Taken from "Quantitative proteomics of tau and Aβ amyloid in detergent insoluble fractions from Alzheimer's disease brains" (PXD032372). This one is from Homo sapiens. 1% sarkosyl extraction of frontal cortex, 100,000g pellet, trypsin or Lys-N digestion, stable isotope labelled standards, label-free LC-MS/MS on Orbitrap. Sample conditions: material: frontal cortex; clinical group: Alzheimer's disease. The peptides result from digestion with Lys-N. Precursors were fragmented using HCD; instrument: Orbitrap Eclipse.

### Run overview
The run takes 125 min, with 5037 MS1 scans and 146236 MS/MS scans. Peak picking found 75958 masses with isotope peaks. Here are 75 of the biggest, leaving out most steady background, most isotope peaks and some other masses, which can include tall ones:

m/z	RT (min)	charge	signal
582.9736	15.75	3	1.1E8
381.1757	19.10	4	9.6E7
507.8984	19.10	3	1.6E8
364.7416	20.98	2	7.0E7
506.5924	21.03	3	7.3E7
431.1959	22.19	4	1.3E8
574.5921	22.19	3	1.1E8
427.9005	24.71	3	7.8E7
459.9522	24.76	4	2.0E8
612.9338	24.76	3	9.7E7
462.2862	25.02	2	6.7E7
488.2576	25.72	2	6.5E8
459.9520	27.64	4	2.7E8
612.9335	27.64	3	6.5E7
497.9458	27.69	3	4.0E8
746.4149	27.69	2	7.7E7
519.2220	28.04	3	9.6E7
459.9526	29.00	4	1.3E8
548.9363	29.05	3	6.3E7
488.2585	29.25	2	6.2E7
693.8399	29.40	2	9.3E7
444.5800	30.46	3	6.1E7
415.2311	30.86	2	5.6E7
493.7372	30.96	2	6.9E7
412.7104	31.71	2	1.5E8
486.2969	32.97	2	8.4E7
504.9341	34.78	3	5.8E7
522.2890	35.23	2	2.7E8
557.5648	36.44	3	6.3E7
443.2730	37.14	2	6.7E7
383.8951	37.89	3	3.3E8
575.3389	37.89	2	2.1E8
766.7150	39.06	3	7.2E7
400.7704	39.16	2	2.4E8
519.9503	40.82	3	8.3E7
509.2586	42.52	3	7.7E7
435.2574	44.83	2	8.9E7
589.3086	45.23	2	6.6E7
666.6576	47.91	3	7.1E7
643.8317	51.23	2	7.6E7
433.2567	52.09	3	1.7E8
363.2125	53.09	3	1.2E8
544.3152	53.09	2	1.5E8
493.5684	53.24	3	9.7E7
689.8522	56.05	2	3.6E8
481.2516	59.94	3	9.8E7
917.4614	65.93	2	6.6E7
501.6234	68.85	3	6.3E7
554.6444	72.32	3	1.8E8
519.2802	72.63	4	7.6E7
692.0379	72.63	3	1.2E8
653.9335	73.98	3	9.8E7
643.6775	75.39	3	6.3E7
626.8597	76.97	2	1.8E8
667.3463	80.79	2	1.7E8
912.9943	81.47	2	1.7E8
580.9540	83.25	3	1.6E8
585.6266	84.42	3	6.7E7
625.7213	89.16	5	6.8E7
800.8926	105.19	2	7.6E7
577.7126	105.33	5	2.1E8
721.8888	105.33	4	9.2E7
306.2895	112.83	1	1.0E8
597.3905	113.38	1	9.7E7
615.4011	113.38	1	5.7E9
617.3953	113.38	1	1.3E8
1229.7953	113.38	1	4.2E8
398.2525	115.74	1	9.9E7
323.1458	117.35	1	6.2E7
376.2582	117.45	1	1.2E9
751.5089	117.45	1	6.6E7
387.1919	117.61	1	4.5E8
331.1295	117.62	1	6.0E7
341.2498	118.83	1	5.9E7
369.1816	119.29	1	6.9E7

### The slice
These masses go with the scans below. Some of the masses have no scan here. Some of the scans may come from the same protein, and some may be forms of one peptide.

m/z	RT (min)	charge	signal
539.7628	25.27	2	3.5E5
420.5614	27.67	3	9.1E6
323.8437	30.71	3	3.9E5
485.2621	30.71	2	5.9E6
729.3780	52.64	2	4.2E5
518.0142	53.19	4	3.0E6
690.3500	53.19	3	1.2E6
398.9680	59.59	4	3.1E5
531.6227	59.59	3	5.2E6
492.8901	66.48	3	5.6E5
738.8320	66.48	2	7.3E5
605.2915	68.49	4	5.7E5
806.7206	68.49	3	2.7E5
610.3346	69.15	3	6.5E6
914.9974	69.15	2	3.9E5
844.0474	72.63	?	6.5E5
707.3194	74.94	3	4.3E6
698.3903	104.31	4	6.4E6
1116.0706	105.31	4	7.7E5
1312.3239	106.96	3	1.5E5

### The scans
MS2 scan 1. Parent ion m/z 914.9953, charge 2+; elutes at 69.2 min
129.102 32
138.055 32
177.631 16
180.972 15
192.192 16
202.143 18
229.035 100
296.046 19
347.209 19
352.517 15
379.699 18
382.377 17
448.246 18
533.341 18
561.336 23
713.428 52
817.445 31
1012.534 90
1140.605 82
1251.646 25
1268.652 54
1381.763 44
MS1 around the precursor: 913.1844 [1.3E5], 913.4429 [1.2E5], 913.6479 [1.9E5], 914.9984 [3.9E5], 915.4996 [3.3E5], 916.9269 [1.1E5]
Leading candidate: KAFTIQGAPSDSGPLRIA
Assignment confidence: probable
From: Amphiphysin (AMPH, P49418)
Peak labels: b3 = 347.209; a5 = 533.341; b5 = 561.336; y7 = 713.428; b8 = 817.445; y10 = 1012.534; y12 = 1140.605; y13-NH3 = 1251.646; y13 = 1268.652; y14 = 1381.763

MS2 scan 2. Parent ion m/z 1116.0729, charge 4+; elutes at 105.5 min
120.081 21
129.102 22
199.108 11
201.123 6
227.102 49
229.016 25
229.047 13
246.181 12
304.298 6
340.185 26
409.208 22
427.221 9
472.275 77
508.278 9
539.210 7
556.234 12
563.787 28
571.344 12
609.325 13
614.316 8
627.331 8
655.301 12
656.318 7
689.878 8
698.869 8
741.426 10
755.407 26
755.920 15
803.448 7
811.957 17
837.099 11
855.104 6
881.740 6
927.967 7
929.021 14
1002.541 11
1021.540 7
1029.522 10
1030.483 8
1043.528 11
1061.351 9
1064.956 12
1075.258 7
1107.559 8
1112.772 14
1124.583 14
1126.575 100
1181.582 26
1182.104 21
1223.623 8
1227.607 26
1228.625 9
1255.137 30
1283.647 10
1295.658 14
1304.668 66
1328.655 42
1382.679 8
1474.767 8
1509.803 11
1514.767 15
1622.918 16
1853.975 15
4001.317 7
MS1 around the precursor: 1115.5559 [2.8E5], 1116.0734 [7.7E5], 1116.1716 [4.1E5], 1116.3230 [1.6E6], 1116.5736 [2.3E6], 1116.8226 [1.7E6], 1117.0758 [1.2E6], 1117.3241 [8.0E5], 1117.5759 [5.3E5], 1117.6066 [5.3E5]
Leading candidate: KVTPTKELQQENIISFFEDNFVPEISVTTPSQNEVPEVK
Assignment confidence: probable
From: Amphiphysin (AMPH, P49418)
Peak labels: Imm-F = 120.081; y1-H2O = 129.102; int TP = 199.108; int VT = 201.123; int PE = 227.102; y2 = 246.181; int PEI = 340.185; int PEIS = 427.221; y4 = 472.275; int FFED = 539.210; int PSQNE = 556.234; y10 2+ = 563.787; y5 = 571.344; y11 2+ = 614.316; int PEISVT = 627.331; int PSQNEV = 655.301; y12-NH3 2+ = 656.318; b12-H2O 2+ = 689.878; b12 2+ = 698.869; b13 2+ = 755.407; b14-NH3 2+ = 803.448; b14 2+ = 811.957; b21 3+ = 837.099; b16 2+ = 929.021; b17 2+ = 1002.541; y9 = 1029.522; y20 2+ = 1107.559; b19 2+ = 1124.583; y10 = 1126.575; b20 2+ = 1181.582; y11 = 1227.607; b21 2+ = 1255.137; b22-H2O 2+ = 1295.658; b22 2+ = 1304.668; y12 = 1328.655; b13 = 1509.803; y14 = 1514.767; b14 = 1622.918; y17 = 1853.975

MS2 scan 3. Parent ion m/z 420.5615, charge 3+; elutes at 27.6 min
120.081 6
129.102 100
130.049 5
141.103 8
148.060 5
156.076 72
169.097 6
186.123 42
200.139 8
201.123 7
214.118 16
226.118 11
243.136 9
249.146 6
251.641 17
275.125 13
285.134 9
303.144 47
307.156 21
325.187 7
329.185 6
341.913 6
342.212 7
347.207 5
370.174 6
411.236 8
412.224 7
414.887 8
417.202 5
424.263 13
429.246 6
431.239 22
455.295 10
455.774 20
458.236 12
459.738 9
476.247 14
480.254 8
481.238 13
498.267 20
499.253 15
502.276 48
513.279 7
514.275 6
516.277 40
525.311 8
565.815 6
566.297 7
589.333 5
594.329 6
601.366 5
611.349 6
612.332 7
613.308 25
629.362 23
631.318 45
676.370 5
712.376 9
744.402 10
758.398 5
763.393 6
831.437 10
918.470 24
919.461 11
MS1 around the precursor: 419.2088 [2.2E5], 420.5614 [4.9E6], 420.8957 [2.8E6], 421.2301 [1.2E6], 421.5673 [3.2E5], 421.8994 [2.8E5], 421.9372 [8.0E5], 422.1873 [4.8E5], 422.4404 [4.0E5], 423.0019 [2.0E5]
Leading candidate: KNVSSLEAKFH
Assignment confidence: confident
From: Amphiphysin (AMPH, P49418)
Peak labels: Imm-F = 120.081; y1 = 156.076; int NV-CO = 186.123; int AK = 200.139; int SL = 201.123; int NV = 214.118; b2-NH3 = 226.118; y4 2+ = 251.641; y2-H2O = 285.134; y2 = 303.144; y5-H2O 2+ = 307.156; b3-NH3 = 325.187; b3 = 342.212; int AKF = 347.207; b4-H2O = 411.236; b4-NH3 = 412.224; p-NH3 3+ = 414.887; b4 = 429.246; y3 = 431.239; y8 2+ = 459.738; int EAKF = 476.247; b5-H2O = 498.267; b5-NH3 = 499.253; y4 = 502.276; b5 = 516.277; y10 2+ = 566.297; a6 = 601.366; b6-H2O = 611.349; b6-NH3 = 612.332; y5-H2O = 613.308; b6 = 629.362; y5 = 631.318; y6 = 744.402; b7 = 758.398; y7 = 831.437; y8 = 918.470

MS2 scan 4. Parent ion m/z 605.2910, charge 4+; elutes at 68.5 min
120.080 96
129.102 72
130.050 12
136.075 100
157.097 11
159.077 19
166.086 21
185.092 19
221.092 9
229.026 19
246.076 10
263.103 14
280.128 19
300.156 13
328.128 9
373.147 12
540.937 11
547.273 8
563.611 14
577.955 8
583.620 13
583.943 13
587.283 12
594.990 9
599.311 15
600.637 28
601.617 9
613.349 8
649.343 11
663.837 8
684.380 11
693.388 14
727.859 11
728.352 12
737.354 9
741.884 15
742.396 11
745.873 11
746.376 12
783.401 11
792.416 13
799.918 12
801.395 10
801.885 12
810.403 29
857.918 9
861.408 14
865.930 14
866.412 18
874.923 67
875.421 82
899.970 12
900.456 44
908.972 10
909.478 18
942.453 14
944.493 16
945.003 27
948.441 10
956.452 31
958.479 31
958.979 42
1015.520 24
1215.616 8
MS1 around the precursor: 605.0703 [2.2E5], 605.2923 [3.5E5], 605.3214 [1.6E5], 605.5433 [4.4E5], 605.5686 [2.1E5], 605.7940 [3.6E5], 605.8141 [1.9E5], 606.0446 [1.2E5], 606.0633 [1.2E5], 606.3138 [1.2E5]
Leading candidate: KLGKADETKDEQFEEYVQNF
Assignment confidence: probable
From: Amphiphysin (AMPH, P49418)
Peak labels: Imm-F = 120.080; Imm-Y = 136.075; y1 = 166.086; y2-NH3 = 263.103; y2 = 280.128; b15 3+ = 583.620; b11-H2O 2+ = 599.311; b12-NH3 2+ = 663.837; b13-NH3 2+ = 737.354; b7 = 742.396; b13 2+ = 745.873; b13 2+ M+1 = 746.376; b14-H2O 2+ = 801.395; b14-NH3 2+ = 801.885; b14 2+ = 810.403; b15-H2O 2+ = 865.930; b15-NH3 2+ = 866.412; b15 2+ = 874.923; b15 2+ M+1 = 875.421; b16 2+ = 956.452; b11 = 1215.616

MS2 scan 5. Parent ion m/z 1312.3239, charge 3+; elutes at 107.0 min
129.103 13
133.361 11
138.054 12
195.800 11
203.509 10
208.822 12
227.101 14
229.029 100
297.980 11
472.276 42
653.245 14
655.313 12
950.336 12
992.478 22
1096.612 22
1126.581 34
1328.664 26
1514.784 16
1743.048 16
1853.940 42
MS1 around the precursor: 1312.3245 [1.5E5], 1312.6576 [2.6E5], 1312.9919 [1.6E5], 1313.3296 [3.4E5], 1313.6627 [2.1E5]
Relative to scan 2, this peptide measures about 526.31 Da lighter. The peaks in common include scan 2's y4, y10, y12, y14 and y17. Shifted by that mass: that scan's b14 to 1096.612 (b9 here).
Leading candidate: KELQQENIISFFEDNFVPEISVTTPSQNEVPEVK
Assignment confidence: possible
From: Amphiphysin (AMPH, P49418), if the peptide is right
Peak labels: y1-H2O = 129.103; int PE = 227.101; y4 = 472.276; b9 = 1096.612; y10 = 1126.581; y12 = 1328.664; y14 = 1514.784; y17 = 1853.940

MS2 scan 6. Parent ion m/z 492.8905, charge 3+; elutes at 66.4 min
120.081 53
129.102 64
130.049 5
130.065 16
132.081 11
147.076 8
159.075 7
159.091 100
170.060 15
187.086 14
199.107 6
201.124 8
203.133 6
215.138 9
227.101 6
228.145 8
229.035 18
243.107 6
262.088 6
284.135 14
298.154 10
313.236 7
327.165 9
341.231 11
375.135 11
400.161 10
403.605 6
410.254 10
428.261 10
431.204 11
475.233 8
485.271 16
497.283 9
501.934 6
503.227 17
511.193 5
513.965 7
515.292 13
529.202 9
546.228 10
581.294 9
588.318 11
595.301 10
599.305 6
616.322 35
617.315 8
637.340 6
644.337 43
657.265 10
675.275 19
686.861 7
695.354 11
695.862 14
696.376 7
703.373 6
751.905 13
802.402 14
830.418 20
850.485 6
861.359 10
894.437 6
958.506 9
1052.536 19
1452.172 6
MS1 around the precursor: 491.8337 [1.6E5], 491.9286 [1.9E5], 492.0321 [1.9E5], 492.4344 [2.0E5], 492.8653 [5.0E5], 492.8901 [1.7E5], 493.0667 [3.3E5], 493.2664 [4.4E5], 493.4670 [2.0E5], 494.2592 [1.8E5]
Leading candidate: KC[Carbamidomethyl]DVLWEDFHQ
Assignment confidence: confident
From: Amphiphysin (AMPH, P49418)
Peak labels: Imm-F = 120.081; y1-NH3 = 130.049; y1 = 147.076; Imm-W = 159.091; y2 = 284.135; int C[Carbamidomethyl]DV = 375.135; int DFH = 400.161; y3 = 431.204; a4 = 475.233; b4 = 503.227; y4-NH3 = 529.202; y4 = 546.228; a5 = 588.318; b5 = 616.322; y5-H2O = 657.265; y5 = 675.275; b6 = 802.402; y6 = 861.359

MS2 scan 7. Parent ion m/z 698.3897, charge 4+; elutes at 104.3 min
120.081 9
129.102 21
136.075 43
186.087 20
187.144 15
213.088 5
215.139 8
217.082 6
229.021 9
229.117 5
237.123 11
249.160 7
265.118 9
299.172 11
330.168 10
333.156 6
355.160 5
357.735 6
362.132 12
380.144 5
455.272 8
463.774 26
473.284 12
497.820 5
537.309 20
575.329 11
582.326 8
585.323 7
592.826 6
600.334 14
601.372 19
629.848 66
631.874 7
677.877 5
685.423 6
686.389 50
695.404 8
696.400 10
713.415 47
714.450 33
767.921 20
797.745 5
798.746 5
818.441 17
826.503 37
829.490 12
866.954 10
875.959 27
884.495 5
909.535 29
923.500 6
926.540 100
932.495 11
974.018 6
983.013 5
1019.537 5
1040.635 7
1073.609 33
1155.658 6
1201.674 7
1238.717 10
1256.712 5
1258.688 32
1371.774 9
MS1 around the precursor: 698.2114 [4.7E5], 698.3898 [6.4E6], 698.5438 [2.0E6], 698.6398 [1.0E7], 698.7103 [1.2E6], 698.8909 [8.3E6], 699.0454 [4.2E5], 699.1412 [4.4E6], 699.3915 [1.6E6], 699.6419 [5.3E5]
Leading candidate: KLVDGSLLTLDTYLGQFPDIKNRIA
Assignment confidence: confident
From: Amphiphysin (AMPH, P49418)
Peak labels: Imm-F = 120.081; Imm-Y = 136.075; int GQ = 186.087; int LT-CO = 187.144; int PD = 213.088; int LT = 215.139; int DT = 217.082; int LD = 229.117; int TY-CO = 237.123; int TY = 265.118; int LGQ = 299.172; int TLD = 330.168; int GQF = 333.156; y6 2+ = 357.735; int DTY-H2O = 362.132; int DTY = 380.144; b9-H2O 2+ = 455.272; y8 2+ = 463.774; y4 = 473.284; y9 2+ = 537.309; b6-H2O = 582.326; y10-NH3 2+ = 592.826; b6 = 600.334; y5 = 601.372; y11 2+ = 629.848; y12-NH3 2+ = 677.877; a7 = 685.423; y12 2+ = 686.389; b7-H2O = 695.404; b7-NH3 = 696.400; b7 = 713.415; y13 2+ = 767.921; y14 2+ = 818.441; b8 = 826.503; y7 = 829.490; y15-H2O 2+ = 866.954; y15 2+ = 875.959; b9-H2O = 909.535; y16-H2O 2+ = 923.500; y8 = 926.540; y16 2+ = 932.495; y17-H2O 2+ = 974.018; y17 2+ = 983.013; b10 = 1040.635; y9 = 1073.609; b11 = 1155.658; y10 = 1201.674; b12 = 1256.712; y11 = 1258.688; y12 = 1371.774

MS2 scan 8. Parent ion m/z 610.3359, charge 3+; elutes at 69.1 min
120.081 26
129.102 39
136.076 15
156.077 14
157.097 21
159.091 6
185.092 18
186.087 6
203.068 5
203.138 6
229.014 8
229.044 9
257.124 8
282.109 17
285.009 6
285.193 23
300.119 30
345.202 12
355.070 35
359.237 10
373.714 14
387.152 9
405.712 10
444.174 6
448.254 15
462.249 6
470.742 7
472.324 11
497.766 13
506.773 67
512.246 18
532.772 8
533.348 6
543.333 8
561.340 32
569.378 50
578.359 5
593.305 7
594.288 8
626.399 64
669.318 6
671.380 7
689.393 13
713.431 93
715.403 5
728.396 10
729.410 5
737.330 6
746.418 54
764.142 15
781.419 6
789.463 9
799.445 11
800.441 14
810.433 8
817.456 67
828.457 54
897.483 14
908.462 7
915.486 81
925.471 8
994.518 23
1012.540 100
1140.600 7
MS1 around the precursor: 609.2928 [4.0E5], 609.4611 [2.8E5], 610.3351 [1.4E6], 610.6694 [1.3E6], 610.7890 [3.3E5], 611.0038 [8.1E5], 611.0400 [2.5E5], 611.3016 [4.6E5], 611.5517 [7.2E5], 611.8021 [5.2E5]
Same neutral mass as scan 1, in a different charge state and at about the same time. Shared peaks include scan 1's b5, b8, y7, y10 and y12.
Leading candidate: KAFTIQGAPSDSGPLRIA
Assignment confidence: confident
From: Amphiphysin (AMPH, P49418)
Peak labels: Imm-F = 120.081; int PS-CO = 157.097; int PS = 185.092; int QG = 186.087; int SD = 203.068; y2 = 203.138; int QGA = 257.124; int PSD-H2O = 282.109; y5 2+ = 285.193; int PSD = 300.119; b6 2+ = 345.202; y3 = 359.237; b7 2+ = 373.714; int PSDS = 387.152; int PSDSG = 444.174; b4 = 448.254; y4 = 472.324; y10-H2O 2+ = 497.766; y10 2+ = 506.773; a5 = 533.348; b5-H2O = 543.333; b5 = 561.340; y5 = 569.378; b12-H2O 2+ = 593.305; y6 = 626.399; b6-H2O = 671.380; b6 = 689.393; y7 = 713.431; b7 = 746.418; a8 = 789.463; b8-H2O = 799.445; b8 = 817.456; y8 = 828.457; b9-NH3 = 897.483; y9 = 915.486; y10 = 1012.540; y12 = 1140.600

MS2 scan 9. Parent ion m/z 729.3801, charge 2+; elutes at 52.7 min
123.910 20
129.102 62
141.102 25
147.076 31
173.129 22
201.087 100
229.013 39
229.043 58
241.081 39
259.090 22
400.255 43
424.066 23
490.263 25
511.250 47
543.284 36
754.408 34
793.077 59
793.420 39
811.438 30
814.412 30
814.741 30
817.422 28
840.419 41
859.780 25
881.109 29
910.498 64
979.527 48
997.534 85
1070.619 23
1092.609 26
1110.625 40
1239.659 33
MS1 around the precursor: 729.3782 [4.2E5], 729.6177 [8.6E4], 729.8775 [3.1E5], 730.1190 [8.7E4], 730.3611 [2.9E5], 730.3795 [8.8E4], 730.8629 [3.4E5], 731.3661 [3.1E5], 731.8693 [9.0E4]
Leading candidate: KATVPAGEGVSLEEA
Assignment confidence: confident
From: Amphiphysin (AMPH, P49418)
Peak labels: y2-H2O = 201.087; int EE-H2O = 241.081; int EE = 259.090; b4 = 400.255; b11-H2O 2+ = 490.263; int PAGEGV = 511.250; b8 = 754.408; b9-H2O = 793.420; b9 = 811.438; b10 = 910.498; b11-H2O = 979.527; b11 = 997.534; b12-H2O = 1092.609; b12 = 1110.625; b13 = 1239.659

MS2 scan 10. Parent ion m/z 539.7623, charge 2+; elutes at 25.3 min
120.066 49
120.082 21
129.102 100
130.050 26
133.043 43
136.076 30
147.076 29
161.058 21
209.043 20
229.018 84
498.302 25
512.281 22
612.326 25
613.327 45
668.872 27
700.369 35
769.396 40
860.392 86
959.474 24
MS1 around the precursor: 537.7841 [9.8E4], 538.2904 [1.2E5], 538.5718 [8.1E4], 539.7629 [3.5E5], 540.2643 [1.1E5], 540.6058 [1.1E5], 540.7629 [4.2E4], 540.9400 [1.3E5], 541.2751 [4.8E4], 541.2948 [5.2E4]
Leading candidate: KQQLDSC[Carbamidomethyl]VT
Assignment confidence: confident
From: Protein FAM136A (FAM136A, Q96C01)
Peak labels: y1 = 120.066; Imm-C(cam) = 133.043; b4 = 498.302; b5 = 613.327; b6 = 700.369; b7 = 860.392; b8 = 959.474

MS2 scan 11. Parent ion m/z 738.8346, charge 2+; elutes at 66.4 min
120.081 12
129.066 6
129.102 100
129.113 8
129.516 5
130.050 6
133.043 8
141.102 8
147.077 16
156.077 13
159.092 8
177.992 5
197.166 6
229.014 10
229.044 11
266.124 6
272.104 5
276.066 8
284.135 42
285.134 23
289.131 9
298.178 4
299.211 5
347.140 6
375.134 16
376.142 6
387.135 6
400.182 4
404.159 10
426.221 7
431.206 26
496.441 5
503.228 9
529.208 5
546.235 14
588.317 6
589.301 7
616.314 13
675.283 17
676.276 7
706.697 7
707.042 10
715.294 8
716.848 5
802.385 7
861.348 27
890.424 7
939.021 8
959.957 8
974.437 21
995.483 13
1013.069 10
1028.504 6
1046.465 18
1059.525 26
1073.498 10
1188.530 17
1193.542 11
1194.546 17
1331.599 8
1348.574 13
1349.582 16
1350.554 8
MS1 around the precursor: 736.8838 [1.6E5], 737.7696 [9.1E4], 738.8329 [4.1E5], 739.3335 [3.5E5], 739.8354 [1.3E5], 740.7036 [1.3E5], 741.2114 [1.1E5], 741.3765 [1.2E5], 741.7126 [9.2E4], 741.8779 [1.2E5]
The same neutral mass as scan 6, at another charge and at about the same time. Shared peaks include scan 6's b5, b6, y1, y2, y3, y4, y5 and y6.
Leading candidate: KC[Carbamidomethyl]DVLWEDFHQ
Assignment confidence: confident
From: Amphiphysin (AMPH, P49418)
Peak labels: Imm-F = 120.081; y1-H2O = 129.066; y1-NH3 = 130.050; Imm-C(cam) = 133.043; y1 = 147.077; Imm-W = 159.092; y2-H2O = 266.124; b2-NH3 = 272.104; int C[Carbamidomethyl]D = 276.066; y2 = 284.135; int FH = 285.134; b2 = 289.131; int C[Carbamidomethyl]DV = 375.134; b3-NH3 = 387.135; b3 = 404.159; y3 = 431.206; b4 = 503.228; y4-NH3 = 529.208; y4 = 546.235; a5 = 588.317; b5 = 616.314; y5 = 675.283; b6 = 802.385; y6 = 861.348; y7 = 974.437; b8 = 1046.465; y8 = 1073.498; y9 = 1188.530; b9 = 1193.542; y10 = 1348.574; y10 M+1 = 1349.582

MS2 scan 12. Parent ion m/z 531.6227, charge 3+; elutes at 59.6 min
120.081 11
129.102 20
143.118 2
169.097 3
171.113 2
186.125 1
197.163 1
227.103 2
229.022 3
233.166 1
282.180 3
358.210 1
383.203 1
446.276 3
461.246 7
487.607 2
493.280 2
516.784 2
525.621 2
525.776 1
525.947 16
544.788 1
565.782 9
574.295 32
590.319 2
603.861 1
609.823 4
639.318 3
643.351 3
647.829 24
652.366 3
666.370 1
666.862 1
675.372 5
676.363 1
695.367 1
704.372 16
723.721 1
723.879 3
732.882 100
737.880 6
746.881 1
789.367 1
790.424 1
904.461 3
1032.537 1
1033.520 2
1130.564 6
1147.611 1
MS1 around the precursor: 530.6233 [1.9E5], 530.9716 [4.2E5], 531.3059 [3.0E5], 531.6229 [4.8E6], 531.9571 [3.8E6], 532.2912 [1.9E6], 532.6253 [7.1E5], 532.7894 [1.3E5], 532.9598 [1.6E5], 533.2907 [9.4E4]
Leading candidate: KGLFPENFTRRLD
Assignment confidence: confident
From: Amphiphysin (AMPH, P49418)
Peak labels: Imm-F = 120.081; int GL-CO = 143.118; b2-NH3 = 169.097; int GL = 171.113; b2 = 186.125; int PE = 227.103; b3-NH3 = 282.180; int LFP = 358.210; b4 = 446.276; y7 2+ = 461.246; p-H2O 3+ = 525.621; p-NH3 3+ = 525.947; y9-NH3 2+ = 565.782; y9 2+ = 574.295; y10-NH3 2+ = 639.318; y5-NH3 = 643.351; y10 2+ = 647.829; y11-H2O 2+ = 695.367; y11 2+ = 704.372; y12-H2O 2+ = 723.879; y12 2+ = 732.882; y6-NH3 = 790.424; y7-NH3 = 904.461; y9-NH3 = 1130.564

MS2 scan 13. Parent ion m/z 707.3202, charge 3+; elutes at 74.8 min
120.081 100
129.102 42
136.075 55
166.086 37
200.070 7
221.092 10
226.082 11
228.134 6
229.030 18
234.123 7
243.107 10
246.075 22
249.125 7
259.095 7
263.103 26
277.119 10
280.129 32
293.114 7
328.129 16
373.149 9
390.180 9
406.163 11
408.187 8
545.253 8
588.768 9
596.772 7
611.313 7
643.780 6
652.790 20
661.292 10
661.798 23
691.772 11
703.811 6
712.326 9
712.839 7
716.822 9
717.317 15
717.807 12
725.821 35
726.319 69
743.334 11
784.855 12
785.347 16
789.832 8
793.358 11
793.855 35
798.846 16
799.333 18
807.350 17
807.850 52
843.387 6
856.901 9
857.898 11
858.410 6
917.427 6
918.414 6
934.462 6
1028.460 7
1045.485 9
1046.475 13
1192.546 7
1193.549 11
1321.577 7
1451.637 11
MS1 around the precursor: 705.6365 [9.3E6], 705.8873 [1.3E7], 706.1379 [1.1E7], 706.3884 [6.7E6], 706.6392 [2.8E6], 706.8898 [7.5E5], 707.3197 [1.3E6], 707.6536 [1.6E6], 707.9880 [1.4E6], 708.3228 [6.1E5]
Compared with scan 4, the neutral mass is about 298.20 Da lighter. Recurring here: scan 4's y1 and y2. Shifted by that mass, divided by the ion's charge: scan 4's b11 to 917.427 (b8 here), b13 2+ to 596.772 (b10 2+ here), b14 2+ to 661.292 (b11 2+ here), b15 2+ to 725.821 (b12 2+ here), b16 2+ to 807.350 (b13 2+ here).
Leading candidate: KADETKDEQFEEYVQNF
Assignment confidence: confident
From: Amphiphysin (AMPH, P49418)
Peak labels: Imm-F = 120.081; Imm-Y = 136.075; y1 = 166.086; int VQ = 228.134; int QN = 243.107; int FE-CO = 249.125; y2-NH3 = 263.103; int FE = 277.119; y2 = 280.129; int EY = 293.114; int FEE = 406.163; y3 = 408.187; b5 = 545.253; b10 2+ = 596.772; b11-NH3 2+ = 652.790; b11 2+ = 661.292; b12-H2O 2+ = 716.822; b12-NH3 2+ = 717.317; b12 2+ = 725.821; b13-NH3 2+ = 798.846; b13 2+ = 807.350; b14 2+ = 856.901; b8 = 917.427; b9-NH3 = 1028.460; b9 = 1045.485; b10 = 1192.546; b11 = 1321.577

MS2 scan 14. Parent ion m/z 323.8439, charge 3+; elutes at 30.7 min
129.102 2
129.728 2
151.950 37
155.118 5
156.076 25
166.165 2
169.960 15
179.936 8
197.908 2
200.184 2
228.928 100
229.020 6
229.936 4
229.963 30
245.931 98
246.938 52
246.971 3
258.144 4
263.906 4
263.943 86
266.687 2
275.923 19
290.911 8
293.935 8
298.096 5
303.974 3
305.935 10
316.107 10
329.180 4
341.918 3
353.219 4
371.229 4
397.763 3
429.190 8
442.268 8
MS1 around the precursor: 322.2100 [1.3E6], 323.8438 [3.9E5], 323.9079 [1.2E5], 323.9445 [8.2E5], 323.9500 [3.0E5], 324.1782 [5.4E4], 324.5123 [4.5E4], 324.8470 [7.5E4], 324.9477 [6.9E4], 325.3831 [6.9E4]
Leading candidate: KEIAVLC[Carbamidomethyl]H
Assignment confidence: probable
From: Amphiphysin (AMPH, P49418)
Peak labels: y1 = 156.076; b2 = 258.144; y2-H2O = 298.096; y2 = 316.107; b3-H2O = 353.219; b3 = 371.229; y3 = 429.190; b4 = 442.268

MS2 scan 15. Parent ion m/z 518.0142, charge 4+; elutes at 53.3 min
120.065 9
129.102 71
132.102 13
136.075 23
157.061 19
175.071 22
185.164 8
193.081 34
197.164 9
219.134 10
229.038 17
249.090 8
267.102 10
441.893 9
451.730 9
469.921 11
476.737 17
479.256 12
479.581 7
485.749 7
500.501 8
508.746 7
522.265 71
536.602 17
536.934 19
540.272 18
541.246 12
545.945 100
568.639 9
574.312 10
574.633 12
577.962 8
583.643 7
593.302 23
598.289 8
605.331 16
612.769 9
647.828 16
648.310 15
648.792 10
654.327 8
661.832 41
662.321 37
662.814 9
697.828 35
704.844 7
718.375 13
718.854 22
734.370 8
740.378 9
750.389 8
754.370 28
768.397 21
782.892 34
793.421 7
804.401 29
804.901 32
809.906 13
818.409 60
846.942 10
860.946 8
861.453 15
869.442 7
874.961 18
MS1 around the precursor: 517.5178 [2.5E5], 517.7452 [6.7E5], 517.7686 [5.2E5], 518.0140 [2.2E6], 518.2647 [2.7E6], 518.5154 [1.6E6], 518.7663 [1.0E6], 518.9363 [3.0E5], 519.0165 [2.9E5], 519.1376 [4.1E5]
Leading candidate: KLVDYDSARHHLEALQSS
Assignment confidence: probable
From: Amphiphysin (AMPH, P49418)
Peak labels: Imm-Y = 136.075; y2-H2O = 175.071; y2 = 193.081; b12 3+ = 479.256; b13 3+ = 522.265; b14 3+ = 545.945; b15 3+ = 583.643; b10 2+ = 593.302; b11 2+ = 661.832; b12 2+ = 718.375; b6 = 734.370; b13 2+ = 782.892; b14-NH3 2+ = 809.906; b14 2+ = 818.409; b15 2+ = 874.961

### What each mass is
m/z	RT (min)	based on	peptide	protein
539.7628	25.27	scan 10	KQQLDSC[Carbamidomethyl]VT	FAM136A
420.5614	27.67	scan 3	KNVSSLEAKFH	AMPH
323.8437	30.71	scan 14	KEIAVLC[Carbamidomethyl]H	AMPH
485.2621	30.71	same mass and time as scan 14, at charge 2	KEIAVLC[Carbamidomethyl]H	AMPH
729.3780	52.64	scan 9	KATVPAGEGVSLEEA	AMPH
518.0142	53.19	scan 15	KLVDYDSARHHLEALQSS	AMPH
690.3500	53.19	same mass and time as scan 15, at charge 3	KLVDYDSARHHLEALQSS	AMPH
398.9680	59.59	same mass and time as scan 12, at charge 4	KGLFPENFTRRLD	AMPH
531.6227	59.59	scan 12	KGLFPENFTRRLD	AMPH
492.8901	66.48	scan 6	KC[Carbamidomethyl]DVLWEDFHQ	AMPH
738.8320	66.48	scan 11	KC[Carbamidomethyl]DVLWEDFHQ	AMPH
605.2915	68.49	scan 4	KLGKADETKDEQFEEYVQNF	AMPH
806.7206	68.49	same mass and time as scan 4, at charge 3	KLGKADETKDEQFEEYVQNF	AMPH
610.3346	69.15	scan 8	KAFTIQGAPSDSGPLRIA	AMPH
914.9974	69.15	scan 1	KAFTIQGAPSDSGPLRIA	AMPH
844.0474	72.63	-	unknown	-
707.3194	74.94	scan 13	KADETKDEQFEEYVQNF	AMPH
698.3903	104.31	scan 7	KLVDGSLLTLDTYLGQFPDIKNRIA	AMPH
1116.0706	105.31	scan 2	KVTPTKELQQENIISFFEDNFVPEISVTTPSQNEVPEVK	AMPH
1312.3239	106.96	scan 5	KELQQENIISFFEDNFVPEISVTTPSQNEVPEVK (uncertain)	AMPH, if the peptide is right

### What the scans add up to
- Scans 1, 2, 3, 4, 6, 7, 8, 9, 11, 12, 13, 14 and 15: 11 peptides of Amphiphysin (AMPH, P49418). These scans cover residues 27-46, 101-136, 141-158, 207-225, 241-258, 308-346, 496-510 and 683-695 of its 695 residues. Scan 5 may belong here too.